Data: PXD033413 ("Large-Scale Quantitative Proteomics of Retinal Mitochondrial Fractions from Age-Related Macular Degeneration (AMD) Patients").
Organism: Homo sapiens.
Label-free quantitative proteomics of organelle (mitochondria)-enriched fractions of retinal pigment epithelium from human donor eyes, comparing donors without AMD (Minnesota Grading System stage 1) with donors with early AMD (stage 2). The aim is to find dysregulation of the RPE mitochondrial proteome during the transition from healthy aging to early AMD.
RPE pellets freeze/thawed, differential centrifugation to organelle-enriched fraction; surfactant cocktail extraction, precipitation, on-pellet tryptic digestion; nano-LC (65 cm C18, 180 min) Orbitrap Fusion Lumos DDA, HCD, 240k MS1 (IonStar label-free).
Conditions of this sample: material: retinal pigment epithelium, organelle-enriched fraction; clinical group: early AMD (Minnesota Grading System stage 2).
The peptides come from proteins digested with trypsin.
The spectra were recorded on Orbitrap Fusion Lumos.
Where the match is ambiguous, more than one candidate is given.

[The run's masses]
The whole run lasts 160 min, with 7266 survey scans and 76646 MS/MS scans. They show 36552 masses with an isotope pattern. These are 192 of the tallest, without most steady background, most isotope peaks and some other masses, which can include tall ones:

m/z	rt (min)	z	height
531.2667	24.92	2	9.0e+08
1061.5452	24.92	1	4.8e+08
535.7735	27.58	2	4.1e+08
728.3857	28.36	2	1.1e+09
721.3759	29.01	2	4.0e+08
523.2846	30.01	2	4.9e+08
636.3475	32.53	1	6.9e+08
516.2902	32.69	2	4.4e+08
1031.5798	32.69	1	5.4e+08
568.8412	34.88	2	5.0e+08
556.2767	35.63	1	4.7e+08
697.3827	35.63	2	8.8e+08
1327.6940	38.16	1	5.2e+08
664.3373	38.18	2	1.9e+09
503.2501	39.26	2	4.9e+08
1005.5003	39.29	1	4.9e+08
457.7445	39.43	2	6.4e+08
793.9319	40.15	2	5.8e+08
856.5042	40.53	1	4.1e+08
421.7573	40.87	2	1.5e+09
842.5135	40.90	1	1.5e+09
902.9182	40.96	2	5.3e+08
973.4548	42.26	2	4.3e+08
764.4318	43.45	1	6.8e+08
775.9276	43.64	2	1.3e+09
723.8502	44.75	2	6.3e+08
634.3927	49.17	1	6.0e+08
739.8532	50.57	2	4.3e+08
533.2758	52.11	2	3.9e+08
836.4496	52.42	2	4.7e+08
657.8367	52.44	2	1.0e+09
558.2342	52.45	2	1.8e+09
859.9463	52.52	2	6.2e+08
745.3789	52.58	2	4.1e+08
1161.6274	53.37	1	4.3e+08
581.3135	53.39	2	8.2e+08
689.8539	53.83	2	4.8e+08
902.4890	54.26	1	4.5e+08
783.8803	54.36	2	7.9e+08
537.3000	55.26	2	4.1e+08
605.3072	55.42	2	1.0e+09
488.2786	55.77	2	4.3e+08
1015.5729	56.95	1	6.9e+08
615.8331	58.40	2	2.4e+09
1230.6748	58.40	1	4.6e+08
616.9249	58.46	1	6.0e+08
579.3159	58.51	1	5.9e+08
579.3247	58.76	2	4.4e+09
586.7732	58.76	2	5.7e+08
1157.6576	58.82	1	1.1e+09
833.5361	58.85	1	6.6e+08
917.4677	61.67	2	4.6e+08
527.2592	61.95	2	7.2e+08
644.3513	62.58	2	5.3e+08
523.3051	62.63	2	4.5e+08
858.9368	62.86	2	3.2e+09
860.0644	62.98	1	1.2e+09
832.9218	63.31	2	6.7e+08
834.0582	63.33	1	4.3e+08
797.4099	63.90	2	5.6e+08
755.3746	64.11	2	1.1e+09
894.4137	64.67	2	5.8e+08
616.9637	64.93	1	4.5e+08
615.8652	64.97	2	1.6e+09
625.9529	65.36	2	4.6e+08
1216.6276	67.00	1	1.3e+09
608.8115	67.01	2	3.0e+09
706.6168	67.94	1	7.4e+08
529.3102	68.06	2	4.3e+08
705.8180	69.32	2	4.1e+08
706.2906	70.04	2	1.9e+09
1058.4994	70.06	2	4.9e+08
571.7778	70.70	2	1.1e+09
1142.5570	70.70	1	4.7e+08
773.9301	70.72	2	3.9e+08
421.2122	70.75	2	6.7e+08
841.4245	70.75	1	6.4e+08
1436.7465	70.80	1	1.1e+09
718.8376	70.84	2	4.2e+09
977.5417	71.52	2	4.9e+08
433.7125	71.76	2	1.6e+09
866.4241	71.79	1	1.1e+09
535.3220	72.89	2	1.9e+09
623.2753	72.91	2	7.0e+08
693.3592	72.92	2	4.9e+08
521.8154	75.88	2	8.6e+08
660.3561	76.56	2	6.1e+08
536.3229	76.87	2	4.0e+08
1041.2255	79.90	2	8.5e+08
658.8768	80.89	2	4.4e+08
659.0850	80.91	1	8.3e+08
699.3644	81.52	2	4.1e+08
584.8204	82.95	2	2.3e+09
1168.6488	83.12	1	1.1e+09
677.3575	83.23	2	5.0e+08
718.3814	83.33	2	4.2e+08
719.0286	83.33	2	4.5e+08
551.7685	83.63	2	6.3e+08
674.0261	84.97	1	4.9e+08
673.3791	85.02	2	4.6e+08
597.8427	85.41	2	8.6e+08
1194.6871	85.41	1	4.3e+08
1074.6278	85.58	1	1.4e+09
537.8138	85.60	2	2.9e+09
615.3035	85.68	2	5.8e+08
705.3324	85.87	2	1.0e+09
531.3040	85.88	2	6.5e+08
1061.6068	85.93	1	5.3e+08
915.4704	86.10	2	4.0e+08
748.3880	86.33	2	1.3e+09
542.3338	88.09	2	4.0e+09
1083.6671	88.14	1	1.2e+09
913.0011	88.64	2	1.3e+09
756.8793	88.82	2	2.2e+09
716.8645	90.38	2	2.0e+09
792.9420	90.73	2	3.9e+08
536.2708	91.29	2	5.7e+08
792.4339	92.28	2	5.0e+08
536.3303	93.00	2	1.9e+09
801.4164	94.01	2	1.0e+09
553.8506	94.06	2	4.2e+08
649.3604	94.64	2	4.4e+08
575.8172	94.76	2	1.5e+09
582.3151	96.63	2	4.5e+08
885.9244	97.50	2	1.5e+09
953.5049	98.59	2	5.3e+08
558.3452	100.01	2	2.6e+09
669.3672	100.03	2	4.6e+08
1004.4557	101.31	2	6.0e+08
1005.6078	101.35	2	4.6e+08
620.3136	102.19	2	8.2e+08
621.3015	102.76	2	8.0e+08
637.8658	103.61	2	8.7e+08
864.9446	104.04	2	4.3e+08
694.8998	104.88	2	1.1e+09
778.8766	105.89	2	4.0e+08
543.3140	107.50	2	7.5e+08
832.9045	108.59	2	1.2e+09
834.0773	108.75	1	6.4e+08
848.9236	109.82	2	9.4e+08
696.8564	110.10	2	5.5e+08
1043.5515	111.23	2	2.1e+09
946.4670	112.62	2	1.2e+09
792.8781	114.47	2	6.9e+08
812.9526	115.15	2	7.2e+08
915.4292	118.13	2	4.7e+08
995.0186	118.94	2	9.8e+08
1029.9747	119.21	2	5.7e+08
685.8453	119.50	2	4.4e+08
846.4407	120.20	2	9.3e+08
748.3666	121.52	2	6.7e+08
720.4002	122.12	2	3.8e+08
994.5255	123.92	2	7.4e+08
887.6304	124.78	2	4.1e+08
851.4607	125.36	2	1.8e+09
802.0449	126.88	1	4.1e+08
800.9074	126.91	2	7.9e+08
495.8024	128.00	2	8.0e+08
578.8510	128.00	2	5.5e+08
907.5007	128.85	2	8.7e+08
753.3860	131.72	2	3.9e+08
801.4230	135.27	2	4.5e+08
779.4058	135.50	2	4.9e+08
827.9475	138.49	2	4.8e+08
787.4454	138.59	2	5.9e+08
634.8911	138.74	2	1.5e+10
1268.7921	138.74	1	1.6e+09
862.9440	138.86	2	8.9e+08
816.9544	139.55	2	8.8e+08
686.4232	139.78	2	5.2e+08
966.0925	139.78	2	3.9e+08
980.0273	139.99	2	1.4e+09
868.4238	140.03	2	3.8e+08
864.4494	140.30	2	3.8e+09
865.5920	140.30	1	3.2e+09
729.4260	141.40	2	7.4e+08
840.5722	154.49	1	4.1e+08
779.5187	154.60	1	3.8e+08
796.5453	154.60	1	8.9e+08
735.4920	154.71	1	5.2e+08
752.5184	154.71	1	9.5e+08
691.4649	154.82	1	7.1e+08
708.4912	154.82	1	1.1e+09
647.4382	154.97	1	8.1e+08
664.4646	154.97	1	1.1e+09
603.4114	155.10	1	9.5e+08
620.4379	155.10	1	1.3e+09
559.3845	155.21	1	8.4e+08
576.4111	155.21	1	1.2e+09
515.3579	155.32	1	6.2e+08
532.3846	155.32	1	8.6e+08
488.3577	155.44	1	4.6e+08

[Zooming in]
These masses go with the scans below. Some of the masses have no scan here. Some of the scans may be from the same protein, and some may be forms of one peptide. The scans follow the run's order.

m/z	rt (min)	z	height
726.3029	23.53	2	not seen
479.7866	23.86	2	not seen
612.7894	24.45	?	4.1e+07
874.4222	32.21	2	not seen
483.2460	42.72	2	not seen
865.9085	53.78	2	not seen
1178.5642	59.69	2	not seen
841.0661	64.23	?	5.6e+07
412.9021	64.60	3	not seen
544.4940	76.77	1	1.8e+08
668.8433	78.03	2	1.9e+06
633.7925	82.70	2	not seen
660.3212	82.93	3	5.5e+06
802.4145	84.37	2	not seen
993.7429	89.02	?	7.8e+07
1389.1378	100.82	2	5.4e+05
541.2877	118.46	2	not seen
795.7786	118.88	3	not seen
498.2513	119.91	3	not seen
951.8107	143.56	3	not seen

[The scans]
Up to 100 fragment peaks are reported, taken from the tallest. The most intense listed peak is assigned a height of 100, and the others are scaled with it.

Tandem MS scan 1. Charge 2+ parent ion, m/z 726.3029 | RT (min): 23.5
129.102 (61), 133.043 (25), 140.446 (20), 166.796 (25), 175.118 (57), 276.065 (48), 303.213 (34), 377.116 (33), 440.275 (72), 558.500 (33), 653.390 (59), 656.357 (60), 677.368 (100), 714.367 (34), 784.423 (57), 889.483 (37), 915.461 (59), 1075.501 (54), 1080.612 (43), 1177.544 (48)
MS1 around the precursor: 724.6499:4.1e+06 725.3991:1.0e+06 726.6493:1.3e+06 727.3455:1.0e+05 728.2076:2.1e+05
Peak identities: a1 = 133.043, y1 = 175.118, b2 = 276.065, y2 = 303.213, b3 = 377.116, y3 = 440.275, y5 = 653.390, y6 = 784.423, y7 = 915.461, y8 = 1075.501
Candidate: C[+57.0215]DTC[+57.0215]MMNVHKR
Reliability: 99%

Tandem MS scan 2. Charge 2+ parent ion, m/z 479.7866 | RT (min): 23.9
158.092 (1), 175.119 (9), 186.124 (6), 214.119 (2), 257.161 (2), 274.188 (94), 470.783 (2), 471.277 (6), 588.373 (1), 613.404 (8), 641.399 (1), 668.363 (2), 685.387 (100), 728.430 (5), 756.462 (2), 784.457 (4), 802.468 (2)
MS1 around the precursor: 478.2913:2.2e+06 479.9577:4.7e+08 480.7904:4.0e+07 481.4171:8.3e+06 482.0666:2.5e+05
Peak identities: none made
Candidate: no reliable match

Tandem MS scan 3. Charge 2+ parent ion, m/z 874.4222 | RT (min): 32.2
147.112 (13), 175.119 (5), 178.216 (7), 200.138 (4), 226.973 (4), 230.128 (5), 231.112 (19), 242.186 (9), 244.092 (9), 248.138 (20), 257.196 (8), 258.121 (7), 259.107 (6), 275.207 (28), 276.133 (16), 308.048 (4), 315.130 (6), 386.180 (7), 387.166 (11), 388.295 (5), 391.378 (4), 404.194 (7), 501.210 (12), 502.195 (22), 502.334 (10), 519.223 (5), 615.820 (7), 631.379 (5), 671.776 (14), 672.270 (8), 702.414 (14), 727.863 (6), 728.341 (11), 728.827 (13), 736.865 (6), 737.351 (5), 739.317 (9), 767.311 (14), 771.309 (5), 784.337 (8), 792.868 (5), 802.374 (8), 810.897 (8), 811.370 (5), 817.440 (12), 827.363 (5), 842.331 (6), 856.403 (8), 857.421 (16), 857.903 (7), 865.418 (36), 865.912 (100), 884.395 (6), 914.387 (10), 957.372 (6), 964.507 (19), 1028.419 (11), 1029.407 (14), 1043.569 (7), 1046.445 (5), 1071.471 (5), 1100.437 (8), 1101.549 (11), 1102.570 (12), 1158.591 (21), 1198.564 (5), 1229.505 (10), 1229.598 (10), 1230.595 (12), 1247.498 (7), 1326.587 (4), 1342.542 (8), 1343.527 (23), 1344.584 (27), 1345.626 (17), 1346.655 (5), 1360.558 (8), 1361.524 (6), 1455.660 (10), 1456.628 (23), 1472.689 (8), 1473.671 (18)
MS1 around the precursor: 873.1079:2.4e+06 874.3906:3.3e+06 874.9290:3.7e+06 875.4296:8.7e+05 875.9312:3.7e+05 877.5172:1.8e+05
Peak identities: y1 = 147.112, internal IK = 242.186, internal QD = 244.092, a2 = 248.138, y2-H2O = 257.196, b2-H2O = 258.121, b2-NH3 = 259.107, y2 = 275.207, b2 = 276.133, internal QDA = 315.130, b3-H2O = 386.180, b3-NH3 = 387.166, y3 = 388.295, b3 = 404.194, b4-H2O = 501.210, b4-NH3 = 502.195, y4 = 502.334, b4 = 519.223, y5 = 631.379, b12-H2O(2+) = 671.776, b12-NH3(2+) = 672.270, y6 = 702.414, y13-H2O(2+) = 727.863, y13-NH3(2+) = 728.341, y13(2+) = 736.865, b7-NH3 = 767.311, b7 = 784.337, b14-NH3(2+) = 792.868, y7 = 817.440, precursor-H2O(2+) = 865.418, precursor-NH3(2+) = 865.912, b8-NH3 = 914.387, y8 = 964.507, b9-H2O = 1028.419, b9-NH3 = 1029.407, b9 = 1046.445, b10-NH3 = 1100.437, y9 = 1101.549, y10 = 1158.591, b11-NH3 = 1229.505, b12-H2O = 1342.542, b12-NH3 = 1343.527, b12 = 1360.558, y13-NH3 = 1455.660, b13-NH3 = 1456.628, y13 = 1472.689
Candidate: QFQDAGHFDAENIKK
Reliability: 99%

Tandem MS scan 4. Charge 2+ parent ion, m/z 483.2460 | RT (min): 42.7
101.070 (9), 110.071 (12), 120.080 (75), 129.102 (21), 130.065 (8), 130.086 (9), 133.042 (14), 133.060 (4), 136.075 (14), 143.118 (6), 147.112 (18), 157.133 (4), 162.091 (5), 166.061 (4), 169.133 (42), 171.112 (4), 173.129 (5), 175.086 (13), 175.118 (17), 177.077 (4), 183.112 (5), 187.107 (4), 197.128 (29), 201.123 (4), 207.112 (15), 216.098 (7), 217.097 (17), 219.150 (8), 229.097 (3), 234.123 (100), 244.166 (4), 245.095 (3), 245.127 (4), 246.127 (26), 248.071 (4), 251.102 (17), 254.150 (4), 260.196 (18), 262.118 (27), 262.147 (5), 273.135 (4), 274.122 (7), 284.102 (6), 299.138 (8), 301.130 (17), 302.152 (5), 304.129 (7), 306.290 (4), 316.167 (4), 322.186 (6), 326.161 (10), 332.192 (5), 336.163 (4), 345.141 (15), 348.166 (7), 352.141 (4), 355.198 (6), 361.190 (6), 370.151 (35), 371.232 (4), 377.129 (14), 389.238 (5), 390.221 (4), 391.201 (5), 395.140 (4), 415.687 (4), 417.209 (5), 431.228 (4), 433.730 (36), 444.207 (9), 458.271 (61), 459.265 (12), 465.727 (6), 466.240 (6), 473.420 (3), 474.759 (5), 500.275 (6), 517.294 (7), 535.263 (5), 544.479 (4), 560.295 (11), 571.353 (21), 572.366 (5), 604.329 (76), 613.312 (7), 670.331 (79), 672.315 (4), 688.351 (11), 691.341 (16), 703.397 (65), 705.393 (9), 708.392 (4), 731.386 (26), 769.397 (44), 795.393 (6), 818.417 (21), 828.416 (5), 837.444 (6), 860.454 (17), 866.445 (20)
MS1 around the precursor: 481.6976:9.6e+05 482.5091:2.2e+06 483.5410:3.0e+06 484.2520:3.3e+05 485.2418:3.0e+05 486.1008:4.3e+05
Peak identities: imm(F) = 120.080, imm(C(cam)) = 133.042, y1 = 175.118, a2 = 207.112, b2-H2O = 217.097, y2-NH3 = 245.127, y2 = 262.147, b3-H2O = 377.129, b3 = 395.140, y4 = 458.271, y5 = 571.353, y6 = 731.386, y7 = 818.417
Candidate: FSC[+57.0215]LPVSR
Reliability: 99%
Likely interfering peptide: NFVSQELK, charge 2, m/z 482.76; its peaks: y1 = 147.112, y2 = 260.196, b2 = 262.118, y3 = 389.238, y4 = 517.294, y5 = 604.329, y6 = 703.397

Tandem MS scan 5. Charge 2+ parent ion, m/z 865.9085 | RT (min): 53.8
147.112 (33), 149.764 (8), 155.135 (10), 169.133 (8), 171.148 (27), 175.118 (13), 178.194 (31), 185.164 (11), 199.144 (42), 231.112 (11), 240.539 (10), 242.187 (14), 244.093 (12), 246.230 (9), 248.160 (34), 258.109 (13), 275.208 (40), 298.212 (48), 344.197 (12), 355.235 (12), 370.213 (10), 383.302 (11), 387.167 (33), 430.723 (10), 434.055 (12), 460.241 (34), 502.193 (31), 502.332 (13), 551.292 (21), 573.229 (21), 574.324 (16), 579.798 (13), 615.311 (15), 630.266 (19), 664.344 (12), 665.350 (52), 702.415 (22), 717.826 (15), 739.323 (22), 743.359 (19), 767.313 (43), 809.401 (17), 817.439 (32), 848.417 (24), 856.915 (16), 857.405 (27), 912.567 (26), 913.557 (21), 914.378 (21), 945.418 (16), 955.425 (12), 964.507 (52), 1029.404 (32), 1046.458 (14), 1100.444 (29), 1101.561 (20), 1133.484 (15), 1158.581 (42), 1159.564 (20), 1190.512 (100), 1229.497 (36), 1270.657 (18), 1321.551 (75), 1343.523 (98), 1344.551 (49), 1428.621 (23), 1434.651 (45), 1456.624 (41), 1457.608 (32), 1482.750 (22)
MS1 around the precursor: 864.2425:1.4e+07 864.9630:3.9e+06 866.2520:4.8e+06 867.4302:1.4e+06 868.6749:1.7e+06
Relative to scan 3, the neutral mass is about 17.03 Da lighter. Recurring here: that scan's y1, y2, y4, y6, y7, y8, y9 and y10. Shifted by that mass: scan 3's b3 to 387.167, b4 to 502.193, b7 to 767.313, b9 to 1029.404, b12 to 1343.523.
Peak identities: y1 = 147.112, a2 = 231.112, internal IK = 242.187, internal QD = 244.093, y2 = 275.208, b3 = 387.167, b4 = 502.193, y4 = 502.332, y9(2+) = 551.292, b5 = 573.229, y10(2+) = 579.798, y11(2+) = 615.311, y6 = 702.415, b7 = 767.313, y7 = 817.439, precursor-H2O(2+) = 856.915, precursor-NH3(2+) = 857.405, b8 = 914.378, y8 = 964.507, b9 = 1029.404, b10 = 1100.444, y9 = 1101.561, y10 = 1158.581, b11 = 1229.497, b12 = 1343.523, a13 = 1428.621, b13 = 1456.624
Candidate: [-17.0265]-QFQDAGHFDAENIKK
Reliability: 99%

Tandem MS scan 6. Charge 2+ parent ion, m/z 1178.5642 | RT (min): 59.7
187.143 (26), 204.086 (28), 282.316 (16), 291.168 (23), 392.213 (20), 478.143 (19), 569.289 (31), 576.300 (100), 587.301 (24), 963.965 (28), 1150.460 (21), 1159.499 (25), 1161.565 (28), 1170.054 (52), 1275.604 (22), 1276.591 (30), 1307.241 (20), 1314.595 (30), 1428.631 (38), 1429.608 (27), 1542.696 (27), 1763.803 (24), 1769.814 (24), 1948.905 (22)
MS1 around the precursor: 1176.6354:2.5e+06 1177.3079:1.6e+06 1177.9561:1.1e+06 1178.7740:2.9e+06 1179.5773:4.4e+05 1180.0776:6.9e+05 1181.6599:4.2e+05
Peak identities: a2 = 187.143, y3 = 291.168, y4 = 392.213, b6-H2O = 569.289, y6 = 576.300, b6 = 587.301, precursor-NH3(2+) = 1170.054, y12 = 1314.595, y13 = 1428.631, b16-NH3 = 1763.803, y16 = 1769.814
Candidate: TLTDGVLDINHEQENTPSTSGK
Reliability: 90%

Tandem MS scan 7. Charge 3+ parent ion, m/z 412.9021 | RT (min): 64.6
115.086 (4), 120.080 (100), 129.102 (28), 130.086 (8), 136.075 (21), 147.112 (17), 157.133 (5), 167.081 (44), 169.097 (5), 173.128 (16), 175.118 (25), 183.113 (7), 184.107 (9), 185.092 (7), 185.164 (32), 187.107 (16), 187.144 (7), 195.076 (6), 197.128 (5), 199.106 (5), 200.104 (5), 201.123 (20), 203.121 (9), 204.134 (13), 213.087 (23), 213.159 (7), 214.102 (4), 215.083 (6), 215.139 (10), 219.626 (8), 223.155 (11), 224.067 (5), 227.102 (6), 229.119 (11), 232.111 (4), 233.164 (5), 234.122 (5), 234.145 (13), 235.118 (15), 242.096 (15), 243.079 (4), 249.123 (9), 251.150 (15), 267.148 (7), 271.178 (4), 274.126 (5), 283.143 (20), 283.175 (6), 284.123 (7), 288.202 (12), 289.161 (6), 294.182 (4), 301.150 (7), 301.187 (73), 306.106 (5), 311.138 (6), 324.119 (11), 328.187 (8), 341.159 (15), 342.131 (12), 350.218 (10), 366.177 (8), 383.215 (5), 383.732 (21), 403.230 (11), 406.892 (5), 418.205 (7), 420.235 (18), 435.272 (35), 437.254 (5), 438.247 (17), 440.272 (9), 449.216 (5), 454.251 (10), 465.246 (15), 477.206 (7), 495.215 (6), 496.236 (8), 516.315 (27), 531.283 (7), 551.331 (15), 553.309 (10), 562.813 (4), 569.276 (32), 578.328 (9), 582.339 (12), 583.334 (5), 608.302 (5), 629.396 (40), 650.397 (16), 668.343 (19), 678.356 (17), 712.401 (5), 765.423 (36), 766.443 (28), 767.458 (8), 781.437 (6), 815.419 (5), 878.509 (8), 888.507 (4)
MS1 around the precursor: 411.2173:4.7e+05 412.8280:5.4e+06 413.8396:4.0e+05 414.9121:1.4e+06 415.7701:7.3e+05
Peak identities: y1 = 175.118, a2 = 215.139, y6(2+) = 383.732, y3 = 403.230, precursor-H2O(3+) = 406.892, y7(2+) = 440.272, y4 = 516.315, y9-H2O(2+) = 553.309, b5 = 608.302, y5 = 629.396
Candidate: IEDIHLLVER
Reliability: 90%
Likely interfering peptide: QMVIDVLHPGK, charge 3, m/z 412.90; its peaks: y1 = 147.112, y2 = 204.134, y3 = 301.187, y4 = 438.247, y5 = 551.331, y6 = 650.397, y7 = 765.423, y8 = 878.509

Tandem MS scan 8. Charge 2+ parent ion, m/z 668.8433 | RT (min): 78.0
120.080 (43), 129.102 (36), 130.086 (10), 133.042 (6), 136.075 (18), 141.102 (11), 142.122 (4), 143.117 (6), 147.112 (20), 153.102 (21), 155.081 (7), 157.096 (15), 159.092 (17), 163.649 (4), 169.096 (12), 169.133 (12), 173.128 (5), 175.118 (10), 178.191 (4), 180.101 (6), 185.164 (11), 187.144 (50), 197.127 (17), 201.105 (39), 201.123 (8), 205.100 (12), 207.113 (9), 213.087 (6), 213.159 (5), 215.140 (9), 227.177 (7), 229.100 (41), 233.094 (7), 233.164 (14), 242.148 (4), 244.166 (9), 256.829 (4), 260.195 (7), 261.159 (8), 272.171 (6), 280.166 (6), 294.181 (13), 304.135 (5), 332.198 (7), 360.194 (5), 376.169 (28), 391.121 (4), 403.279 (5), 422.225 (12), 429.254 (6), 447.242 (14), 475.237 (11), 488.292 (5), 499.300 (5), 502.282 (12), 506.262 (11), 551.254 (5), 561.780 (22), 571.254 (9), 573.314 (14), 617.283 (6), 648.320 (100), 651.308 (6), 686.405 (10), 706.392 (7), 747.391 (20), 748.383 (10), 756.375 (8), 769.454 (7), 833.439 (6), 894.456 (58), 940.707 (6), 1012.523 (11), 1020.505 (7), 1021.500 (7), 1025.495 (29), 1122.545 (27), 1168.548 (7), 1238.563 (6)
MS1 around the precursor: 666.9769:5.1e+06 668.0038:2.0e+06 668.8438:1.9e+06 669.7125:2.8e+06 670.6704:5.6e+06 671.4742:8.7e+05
Peak identities: imm(F) = 120.080, y1-H2O = 129.102, y1-NH3 = 130.086, y1 = 147.112, a2 = 187.144, b2-H2O = 197.127, b2 = 215.140, b3-H2O = 294.181, internal PMF = 376.169, y4 = 422.225, internal PMFV = 475.237, y10(2+) = 561.780, y6 = 648.320, y7 = 747.391, y8 = 894.456, y9 = 1025.495, y10 = 1122.545
Candidate: TIPMFVPESTSK
Reliability: 99%

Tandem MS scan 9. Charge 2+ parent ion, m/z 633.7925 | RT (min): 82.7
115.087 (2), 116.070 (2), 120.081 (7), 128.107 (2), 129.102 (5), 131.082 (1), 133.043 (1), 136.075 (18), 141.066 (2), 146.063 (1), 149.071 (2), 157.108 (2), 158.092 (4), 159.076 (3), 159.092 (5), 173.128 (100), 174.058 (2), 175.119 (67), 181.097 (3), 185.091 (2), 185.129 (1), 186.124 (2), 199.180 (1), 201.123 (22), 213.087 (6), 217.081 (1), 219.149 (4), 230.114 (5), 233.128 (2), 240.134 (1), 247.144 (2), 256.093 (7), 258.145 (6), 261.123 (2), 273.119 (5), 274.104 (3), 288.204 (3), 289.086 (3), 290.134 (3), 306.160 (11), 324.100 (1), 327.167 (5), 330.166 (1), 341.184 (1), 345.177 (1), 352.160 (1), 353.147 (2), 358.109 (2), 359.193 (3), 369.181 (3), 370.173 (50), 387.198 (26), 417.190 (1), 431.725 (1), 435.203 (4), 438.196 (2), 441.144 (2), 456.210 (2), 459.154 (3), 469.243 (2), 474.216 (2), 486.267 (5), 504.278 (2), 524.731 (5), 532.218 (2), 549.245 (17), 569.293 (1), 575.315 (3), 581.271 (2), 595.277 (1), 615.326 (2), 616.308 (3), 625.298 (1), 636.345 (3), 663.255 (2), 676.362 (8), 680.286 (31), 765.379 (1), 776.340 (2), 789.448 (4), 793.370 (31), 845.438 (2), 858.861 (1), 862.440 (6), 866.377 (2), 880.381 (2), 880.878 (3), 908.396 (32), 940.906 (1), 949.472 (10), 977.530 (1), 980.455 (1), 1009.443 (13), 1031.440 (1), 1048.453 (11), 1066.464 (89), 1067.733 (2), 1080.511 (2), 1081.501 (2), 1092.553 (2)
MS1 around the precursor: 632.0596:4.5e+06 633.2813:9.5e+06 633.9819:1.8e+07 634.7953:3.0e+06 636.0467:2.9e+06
Peak identities: internal GT-CO = 131.082, internal GT-H2O = 141.066, y1-H2O = 157.108, y1-NH3 = 158.092, internal GT = 159.076, a2 = 173.128, y1 = 175.119, b2 = 201.123, internal TD = 217.081, b3-H2O = 240.134, internal GTD-H2O = 256.093, b3 = 258.145, internal GTD = 274.104, y2 = 306.160, internal TDL = 330.166, b4-H2O = 341.184, b4 = 359.193, y3-H2O = 417.190, y3 = 435.203, b5-H2O = 456.210, b5 = 474.216, y9-H2O(2+) = 524.731, y4-NH3 = 532.218, y4 = 549.245, b6-H2O = 569.293, y10-H2O(2+) = 581.271, y5-NH3 = 663.255, y5 = 680.286, y6-NH3 = 776.340, y6 = 793.370, y7 = 908.396, y8 = 1009.443, y9-H2O = 1048.453, y9 = 1066.464
Candidate: SLGTDLMNEMR
Reliability: 99%
Likely interfering peptide: WMSPESINFR, charge 2, m/z 633.80; its peaks: y5 = 636.345, y7 = 862.440, y8 = 949.472, y9 = 1080.511

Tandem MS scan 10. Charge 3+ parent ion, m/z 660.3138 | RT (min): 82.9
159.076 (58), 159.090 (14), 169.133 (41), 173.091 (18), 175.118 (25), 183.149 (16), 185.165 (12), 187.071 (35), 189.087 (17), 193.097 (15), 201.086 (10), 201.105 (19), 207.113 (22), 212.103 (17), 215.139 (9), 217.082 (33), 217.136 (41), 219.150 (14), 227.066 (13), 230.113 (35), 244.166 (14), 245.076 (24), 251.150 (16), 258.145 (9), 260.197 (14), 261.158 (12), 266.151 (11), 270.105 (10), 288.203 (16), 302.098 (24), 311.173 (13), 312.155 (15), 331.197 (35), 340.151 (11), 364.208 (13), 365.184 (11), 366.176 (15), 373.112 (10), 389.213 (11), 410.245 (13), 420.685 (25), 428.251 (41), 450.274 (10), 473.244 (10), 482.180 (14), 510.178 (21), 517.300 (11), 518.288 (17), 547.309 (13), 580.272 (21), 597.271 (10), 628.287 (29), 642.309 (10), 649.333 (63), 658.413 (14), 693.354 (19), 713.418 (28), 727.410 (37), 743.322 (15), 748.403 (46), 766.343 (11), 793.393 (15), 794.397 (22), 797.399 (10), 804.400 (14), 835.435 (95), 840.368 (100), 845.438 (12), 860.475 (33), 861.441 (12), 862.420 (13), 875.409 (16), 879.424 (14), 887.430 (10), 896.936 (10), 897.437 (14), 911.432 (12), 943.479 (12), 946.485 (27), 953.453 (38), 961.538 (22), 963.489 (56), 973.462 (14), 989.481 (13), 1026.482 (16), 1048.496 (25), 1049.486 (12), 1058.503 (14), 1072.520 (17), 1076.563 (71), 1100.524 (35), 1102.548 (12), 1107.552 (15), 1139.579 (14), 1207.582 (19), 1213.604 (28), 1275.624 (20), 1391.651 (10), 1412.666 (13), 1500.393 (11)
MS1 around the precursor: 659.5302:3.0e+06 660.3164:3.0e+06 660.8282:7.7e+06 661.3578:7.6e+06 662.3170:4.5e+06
Peak identities: a2 = 159.076, b2 = 187.071, b3 = 302.098, y3 = 331.197, internal DLH = 366.176, y7(2+) = 420.685, internal C[+57.0215]HPS = 482.180, internal PDC[+57.0215]H = 510.178, y5 = 628.287, y6 = 743.322, b7 = 766.343, y7 = 840.368, b8 = 879.424, y15(2+) = 896.936, y15(2+) isotope = 897.437, y8 = 953.453, b9 = 1026.482, y9 = 1100.524, b10 = 1139.579, y10 = 1213.604
Candidate: GEDVDLHLFLPDC[+57.0215]HPSK
Reliability: 99%

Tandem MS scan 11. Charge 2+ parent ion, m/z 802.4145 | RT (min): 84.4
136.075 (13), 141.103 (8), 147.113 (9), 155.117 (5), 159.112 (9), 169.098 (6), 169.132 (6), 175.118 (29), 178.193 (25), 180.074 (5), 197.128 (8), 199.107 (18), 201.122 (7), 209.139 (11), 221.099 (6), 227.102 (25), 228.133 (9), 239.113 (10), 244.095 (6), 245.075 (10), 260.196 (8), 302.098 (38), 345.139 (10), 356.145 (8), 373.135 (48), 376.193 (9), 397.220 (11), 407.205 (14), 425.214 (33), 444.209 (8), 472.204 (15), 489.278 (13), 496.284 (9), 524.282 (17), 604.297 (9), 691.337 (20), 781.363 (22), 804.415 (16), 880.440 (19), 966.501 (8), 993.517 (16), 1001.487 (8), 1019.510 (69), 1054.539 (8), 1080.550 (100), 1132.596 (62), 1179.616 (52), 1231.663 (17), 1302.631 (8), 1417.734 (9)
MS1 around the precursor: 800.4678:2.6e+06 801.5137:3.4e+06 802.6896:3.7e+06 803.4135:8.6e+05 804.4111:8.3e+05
Peak identities: a2 = 159.112, b2-H2O = 169.098, y1 = 175.118, a4 = 397.220, b4-H2O = 407.205, b4 = 425.214, a5 = 496.284, b5 = 524.282, y6 = 781.363, y7 = 880.440, y8 = 993.517, y9 = 1080.550, y10 = 1179.616, y12 = 1417.734
Candidate: SVTHVSLVALC[+57.0215]FDR
Reliability: 99%
Likely interfering peptide: DEGAVISQISDISNR, charge 2, m/z 802.40; its peaks: b2 = 245.075, b3 = 302.098, b4 = 373.135, y3 = 376.193, b5 = 472.204, y4 = 489.278, y6 = 691.337, y7 = 804.415, y9 = 1019.510, y10 = 1132.596, y11 = 1231.663

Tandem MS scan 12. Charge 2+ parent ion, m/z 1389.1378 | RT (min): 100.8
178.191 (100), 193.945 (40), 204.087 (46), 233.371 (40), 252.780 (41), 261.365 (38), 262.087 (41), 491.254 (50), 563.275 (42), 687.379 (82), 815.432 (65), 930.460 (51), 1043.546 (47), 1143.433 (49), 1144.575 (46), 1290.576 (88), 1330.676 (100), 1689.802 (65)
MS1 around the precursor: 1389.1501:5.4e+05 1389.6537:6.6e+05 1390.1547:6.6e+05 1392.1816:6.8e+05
Peak identities: y4 = 491.254, y6 = 687.379, y7 = 815.432, y8 = 930.460, y9 = 1043.546, y10 = 1144.575, y11 = 1330.676, y14 = 1689.802
Candidate: LADNTDDETLTEEWTLDQPVSQTR
Reliability: 90%

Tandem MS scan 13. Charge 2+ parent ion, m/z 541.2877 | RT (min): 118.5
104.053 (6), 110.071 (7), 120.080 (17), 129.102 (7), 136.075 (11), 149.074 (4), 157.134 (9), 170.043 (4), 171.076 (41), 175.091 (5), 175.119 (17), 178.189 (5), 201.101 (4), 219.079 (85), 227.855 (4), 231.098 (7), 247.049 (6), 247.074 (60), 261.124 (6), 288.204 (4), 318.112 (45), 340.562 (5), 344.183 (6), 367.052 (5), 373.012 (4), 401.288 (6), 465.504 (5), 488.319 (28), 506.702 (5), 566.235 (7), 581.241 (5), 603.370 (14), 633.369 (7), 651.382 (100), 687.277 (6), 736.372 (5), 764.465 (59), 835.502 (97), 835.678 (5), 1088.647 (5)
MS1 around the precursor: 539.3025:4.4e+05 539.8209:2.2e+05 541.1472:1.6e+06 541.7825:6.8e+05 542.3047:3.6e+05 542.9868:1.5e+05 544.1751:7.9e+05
Peak identities: imm(M) = 104.053, imm(Y) = 136.075, y1 = 175.119, a2 = 219.079, b2 = 247.074, y2 = 288.204, b3 = 318.112, y3 = 401.288, y4 = 488.319, y5-H2O = 633.369, y5 = 651.382, y6 = 764.465, y7 = 835.502
Candidate: DMALYSLLR
Reliability: 99%

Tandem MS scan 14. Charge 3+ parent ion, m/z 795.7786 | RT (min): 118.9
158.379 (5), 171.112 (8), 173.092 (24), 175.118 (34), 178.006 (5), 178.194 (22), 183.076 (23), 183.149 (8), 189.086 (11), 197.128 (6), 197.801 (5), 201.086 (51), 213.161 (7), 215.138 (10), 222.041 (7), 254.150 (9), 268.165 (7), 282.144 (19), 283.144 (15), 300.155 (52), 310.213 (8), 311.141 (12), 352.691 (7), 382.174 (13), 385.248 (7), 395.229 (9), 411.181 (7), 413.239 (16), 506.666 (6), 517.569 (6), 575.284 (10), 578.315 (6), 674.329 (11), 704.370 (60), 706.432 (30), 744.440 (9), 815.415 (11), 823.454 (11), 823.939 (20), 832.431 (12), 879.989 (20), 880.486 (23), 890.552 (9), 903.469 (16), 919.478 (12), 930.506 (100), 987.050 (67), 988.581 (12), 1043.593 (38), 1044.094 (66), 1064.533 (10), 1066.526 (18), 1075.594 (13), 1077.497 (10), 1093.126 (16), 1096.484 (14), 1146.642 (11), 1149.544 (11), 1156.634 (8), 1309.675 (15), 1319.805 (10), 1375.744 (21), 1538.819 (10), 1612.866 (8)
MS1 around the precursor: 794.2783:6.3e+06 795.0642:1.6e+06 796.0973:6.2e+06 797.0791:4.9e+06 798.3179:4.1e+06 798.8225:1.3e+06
Peak identities: internal AV = 171.112, a2 = 173.092, y1 = 175.118, b2-H2O = 183.076, internal PV = 197.128, b2 = 201.086, internal VL = 213.161, internal IT = 215.138, internal PVA = 268.165, b3-H2O = 282.144, b3 = 300.155, internal PIV = 310.213, y6(2+) = 352.691, b4-H2O = 395.229, b4 = 413.239, y6 = 704.370, y7-NH3 = 815.415, y14(2+) = 823.454, y7 = 832.431, y15(2+) = 879.989, y15(2+) isotope = 880.486, y8 = 903.469, y16(2+) = 930.506, y17(2+) = 987.050, y18(2+) = 1043.593, y18(2+) isotope = 1044.094, y9 = 1066.526, y19(2+) = 1093.126, b12 = 1319.805, y12 = 1375.744
Candidate: EAVLITLNRPIVYAQPVAFDR
Reliability: 99%

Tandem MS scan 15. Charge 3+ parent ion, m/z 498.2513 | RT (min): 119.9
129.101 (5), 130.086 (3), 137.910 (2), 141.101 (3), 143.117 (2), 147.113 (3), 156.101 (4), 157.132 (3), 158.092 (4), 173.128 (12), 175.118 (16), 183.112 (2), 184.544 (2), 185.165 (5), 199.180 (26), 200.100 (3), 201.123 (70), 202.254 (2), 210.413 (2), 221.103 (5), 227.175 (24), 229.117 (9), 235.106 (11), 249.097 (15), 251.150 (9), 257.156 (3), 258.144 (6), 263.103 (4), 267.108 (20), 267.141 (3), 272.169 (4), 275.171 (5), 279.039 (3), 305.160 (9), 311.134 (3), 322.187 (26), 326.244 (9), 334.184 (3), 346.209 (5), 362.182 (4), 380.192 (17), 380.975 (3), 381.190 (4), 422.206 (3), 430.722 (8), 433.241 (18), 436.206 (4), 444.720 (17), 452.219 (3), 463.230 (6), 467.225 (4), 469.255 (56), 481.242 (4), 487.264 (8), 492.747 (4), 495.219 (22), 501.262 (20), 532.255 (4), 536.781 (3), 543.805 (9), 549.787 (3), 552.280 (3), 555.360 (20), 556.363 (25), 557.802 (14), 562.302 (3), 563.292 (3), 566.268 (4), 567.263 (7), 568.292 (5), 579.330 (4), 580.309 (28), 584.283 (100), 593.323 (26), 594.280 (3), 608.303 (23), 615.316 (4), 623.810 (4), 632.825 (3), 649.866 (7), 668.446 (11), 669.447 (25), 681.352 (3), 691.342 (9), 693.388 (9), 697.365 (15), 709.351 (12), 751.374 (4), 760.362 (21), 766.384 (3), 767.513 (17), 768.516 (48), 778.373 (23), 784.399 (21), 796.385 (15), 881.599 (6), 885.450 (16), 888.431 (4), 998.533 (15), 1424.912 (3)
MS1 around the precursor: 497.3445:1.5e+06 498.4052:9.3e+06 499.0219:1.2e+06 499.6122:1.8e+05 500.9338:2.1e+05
Peak identities: y1-NH3 = 158.092, y1 = 175.118, a2 = 201.123, b2 = 229.117, internal DF-CO = 235.106, internal EH-H2O = 249.097, internal HL = 251.150, internal DF = 263.103, internal EH = 267.108, y2-NH3 = 305.160, y2 = 322.187, internal IEH-H2O = 362.182, internal IEH = 380.192, a4 = 467.225, y3 = 469.255, internal EHLT = 481.242, b4 = 495.219, y4-H2O = 566.268, a5 = 580.309, y4 = 584.283, b5 = 608.303, y10-H2O(2+) = 623.810, y10(2+) = 632.825, a6 = 681.352, b6-H2O = 691.342, y5 = 697.365, b6 = 709.351, y6-H2O = 766.384, b7-H2O = 778.373, y6 = 784.399, b7 = 796.385, y7 = 885.450, y8 = 998.533
Candidate: DIEHLTSLDFFR
Reliability: 99%

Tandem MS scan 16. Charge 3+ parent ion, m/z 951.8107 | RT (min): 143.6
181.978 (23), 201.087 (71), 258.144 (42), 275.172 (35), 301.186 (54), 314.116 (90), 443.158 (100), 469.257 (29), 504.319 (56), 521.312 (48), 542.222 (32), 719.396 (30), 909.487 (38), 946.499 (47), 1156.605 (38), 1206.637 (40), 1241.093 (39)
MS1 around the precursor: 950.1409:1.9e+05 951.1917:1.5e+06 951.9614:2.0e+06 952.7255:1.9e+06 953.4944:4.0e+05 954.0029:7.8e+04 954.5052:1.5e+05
Peak identities: internal AE = 201.087, y2-NH3 = 258.144, y2 = 275.172, b3 = 314.116, b4 = 443.158, y4 = 521.312, b5 = 542.222, y20(2+) = 1156.605
Candidate: C[+39.9949]VAEVGSFEHNLTTDLLNHLVFVQK
Reliability: 40%

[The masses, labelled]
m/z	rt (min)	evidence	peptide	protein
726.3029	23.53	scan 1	C[+57.0215]DTC[+57.0215]MMNVHKR	PRKCB
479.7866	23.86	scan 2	not assigned	-
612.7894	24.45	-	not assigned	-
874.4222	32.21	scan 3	QFQDAGHFDAENIKK	SPTAN1
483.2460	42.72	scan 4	FSC[+57.0215]LPVSR	BLTP1
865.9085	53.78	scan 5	[-17.0265]-QFQDAGHFDAENIKK	SPTAN1
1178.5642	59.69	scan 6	TLTDGVLDINHEQENTPSTSGK	PPFIA1
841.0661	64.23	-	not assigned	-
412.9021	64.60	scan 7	IEDIHLLVER	ENPP2
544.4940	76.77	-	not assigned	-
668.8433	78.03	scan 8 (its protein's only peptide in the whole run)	TIPMFVPESTSK	B9D1 (rests on one peptide)
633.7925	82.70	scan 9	SLGTDLMNEMR	ITGB1
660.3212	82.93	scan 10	GEDVDLHLFLPDC[+57.0215]HPSK	BLTP1
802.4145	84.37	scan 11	SVTHVSLVALC[+57.0215]FDR	BLTP1
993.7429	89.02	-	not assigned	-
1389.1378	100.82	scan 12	LADNTDDETLTEEWTLDQPVSQTR	BLTP1
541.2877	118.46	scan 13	DMALYSLLR	PGAP4
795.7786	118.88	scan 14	EAVLITLNRPIVYAQPVAFDR	BLTP1
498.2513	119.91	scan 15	DIEHLTSLDFFR	ENPP2
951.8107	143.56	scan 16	C[+39.9949]VAEVGSFEHNLTTDLLNHLVFVQK (only a guess)	BLTP1, if the peptide is right

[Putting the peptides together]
- Scans 4, 10, 11, 12 and 14: 5 peptides of Bridge-like lipid transfer protein family member 1 (BLTP1, Q2LD37). These scans cover residues 585-601, 1591-1614, 1749-1762, 3260-3280 and 4056-4063 of its 5005 residues. Scan 16 may belong here too.
- Scans 7 and 15: 2 peptides of Autotaxin (ENPP2, Q13822). These scans cover residues 441-450 and 829-840 of its 863 residues.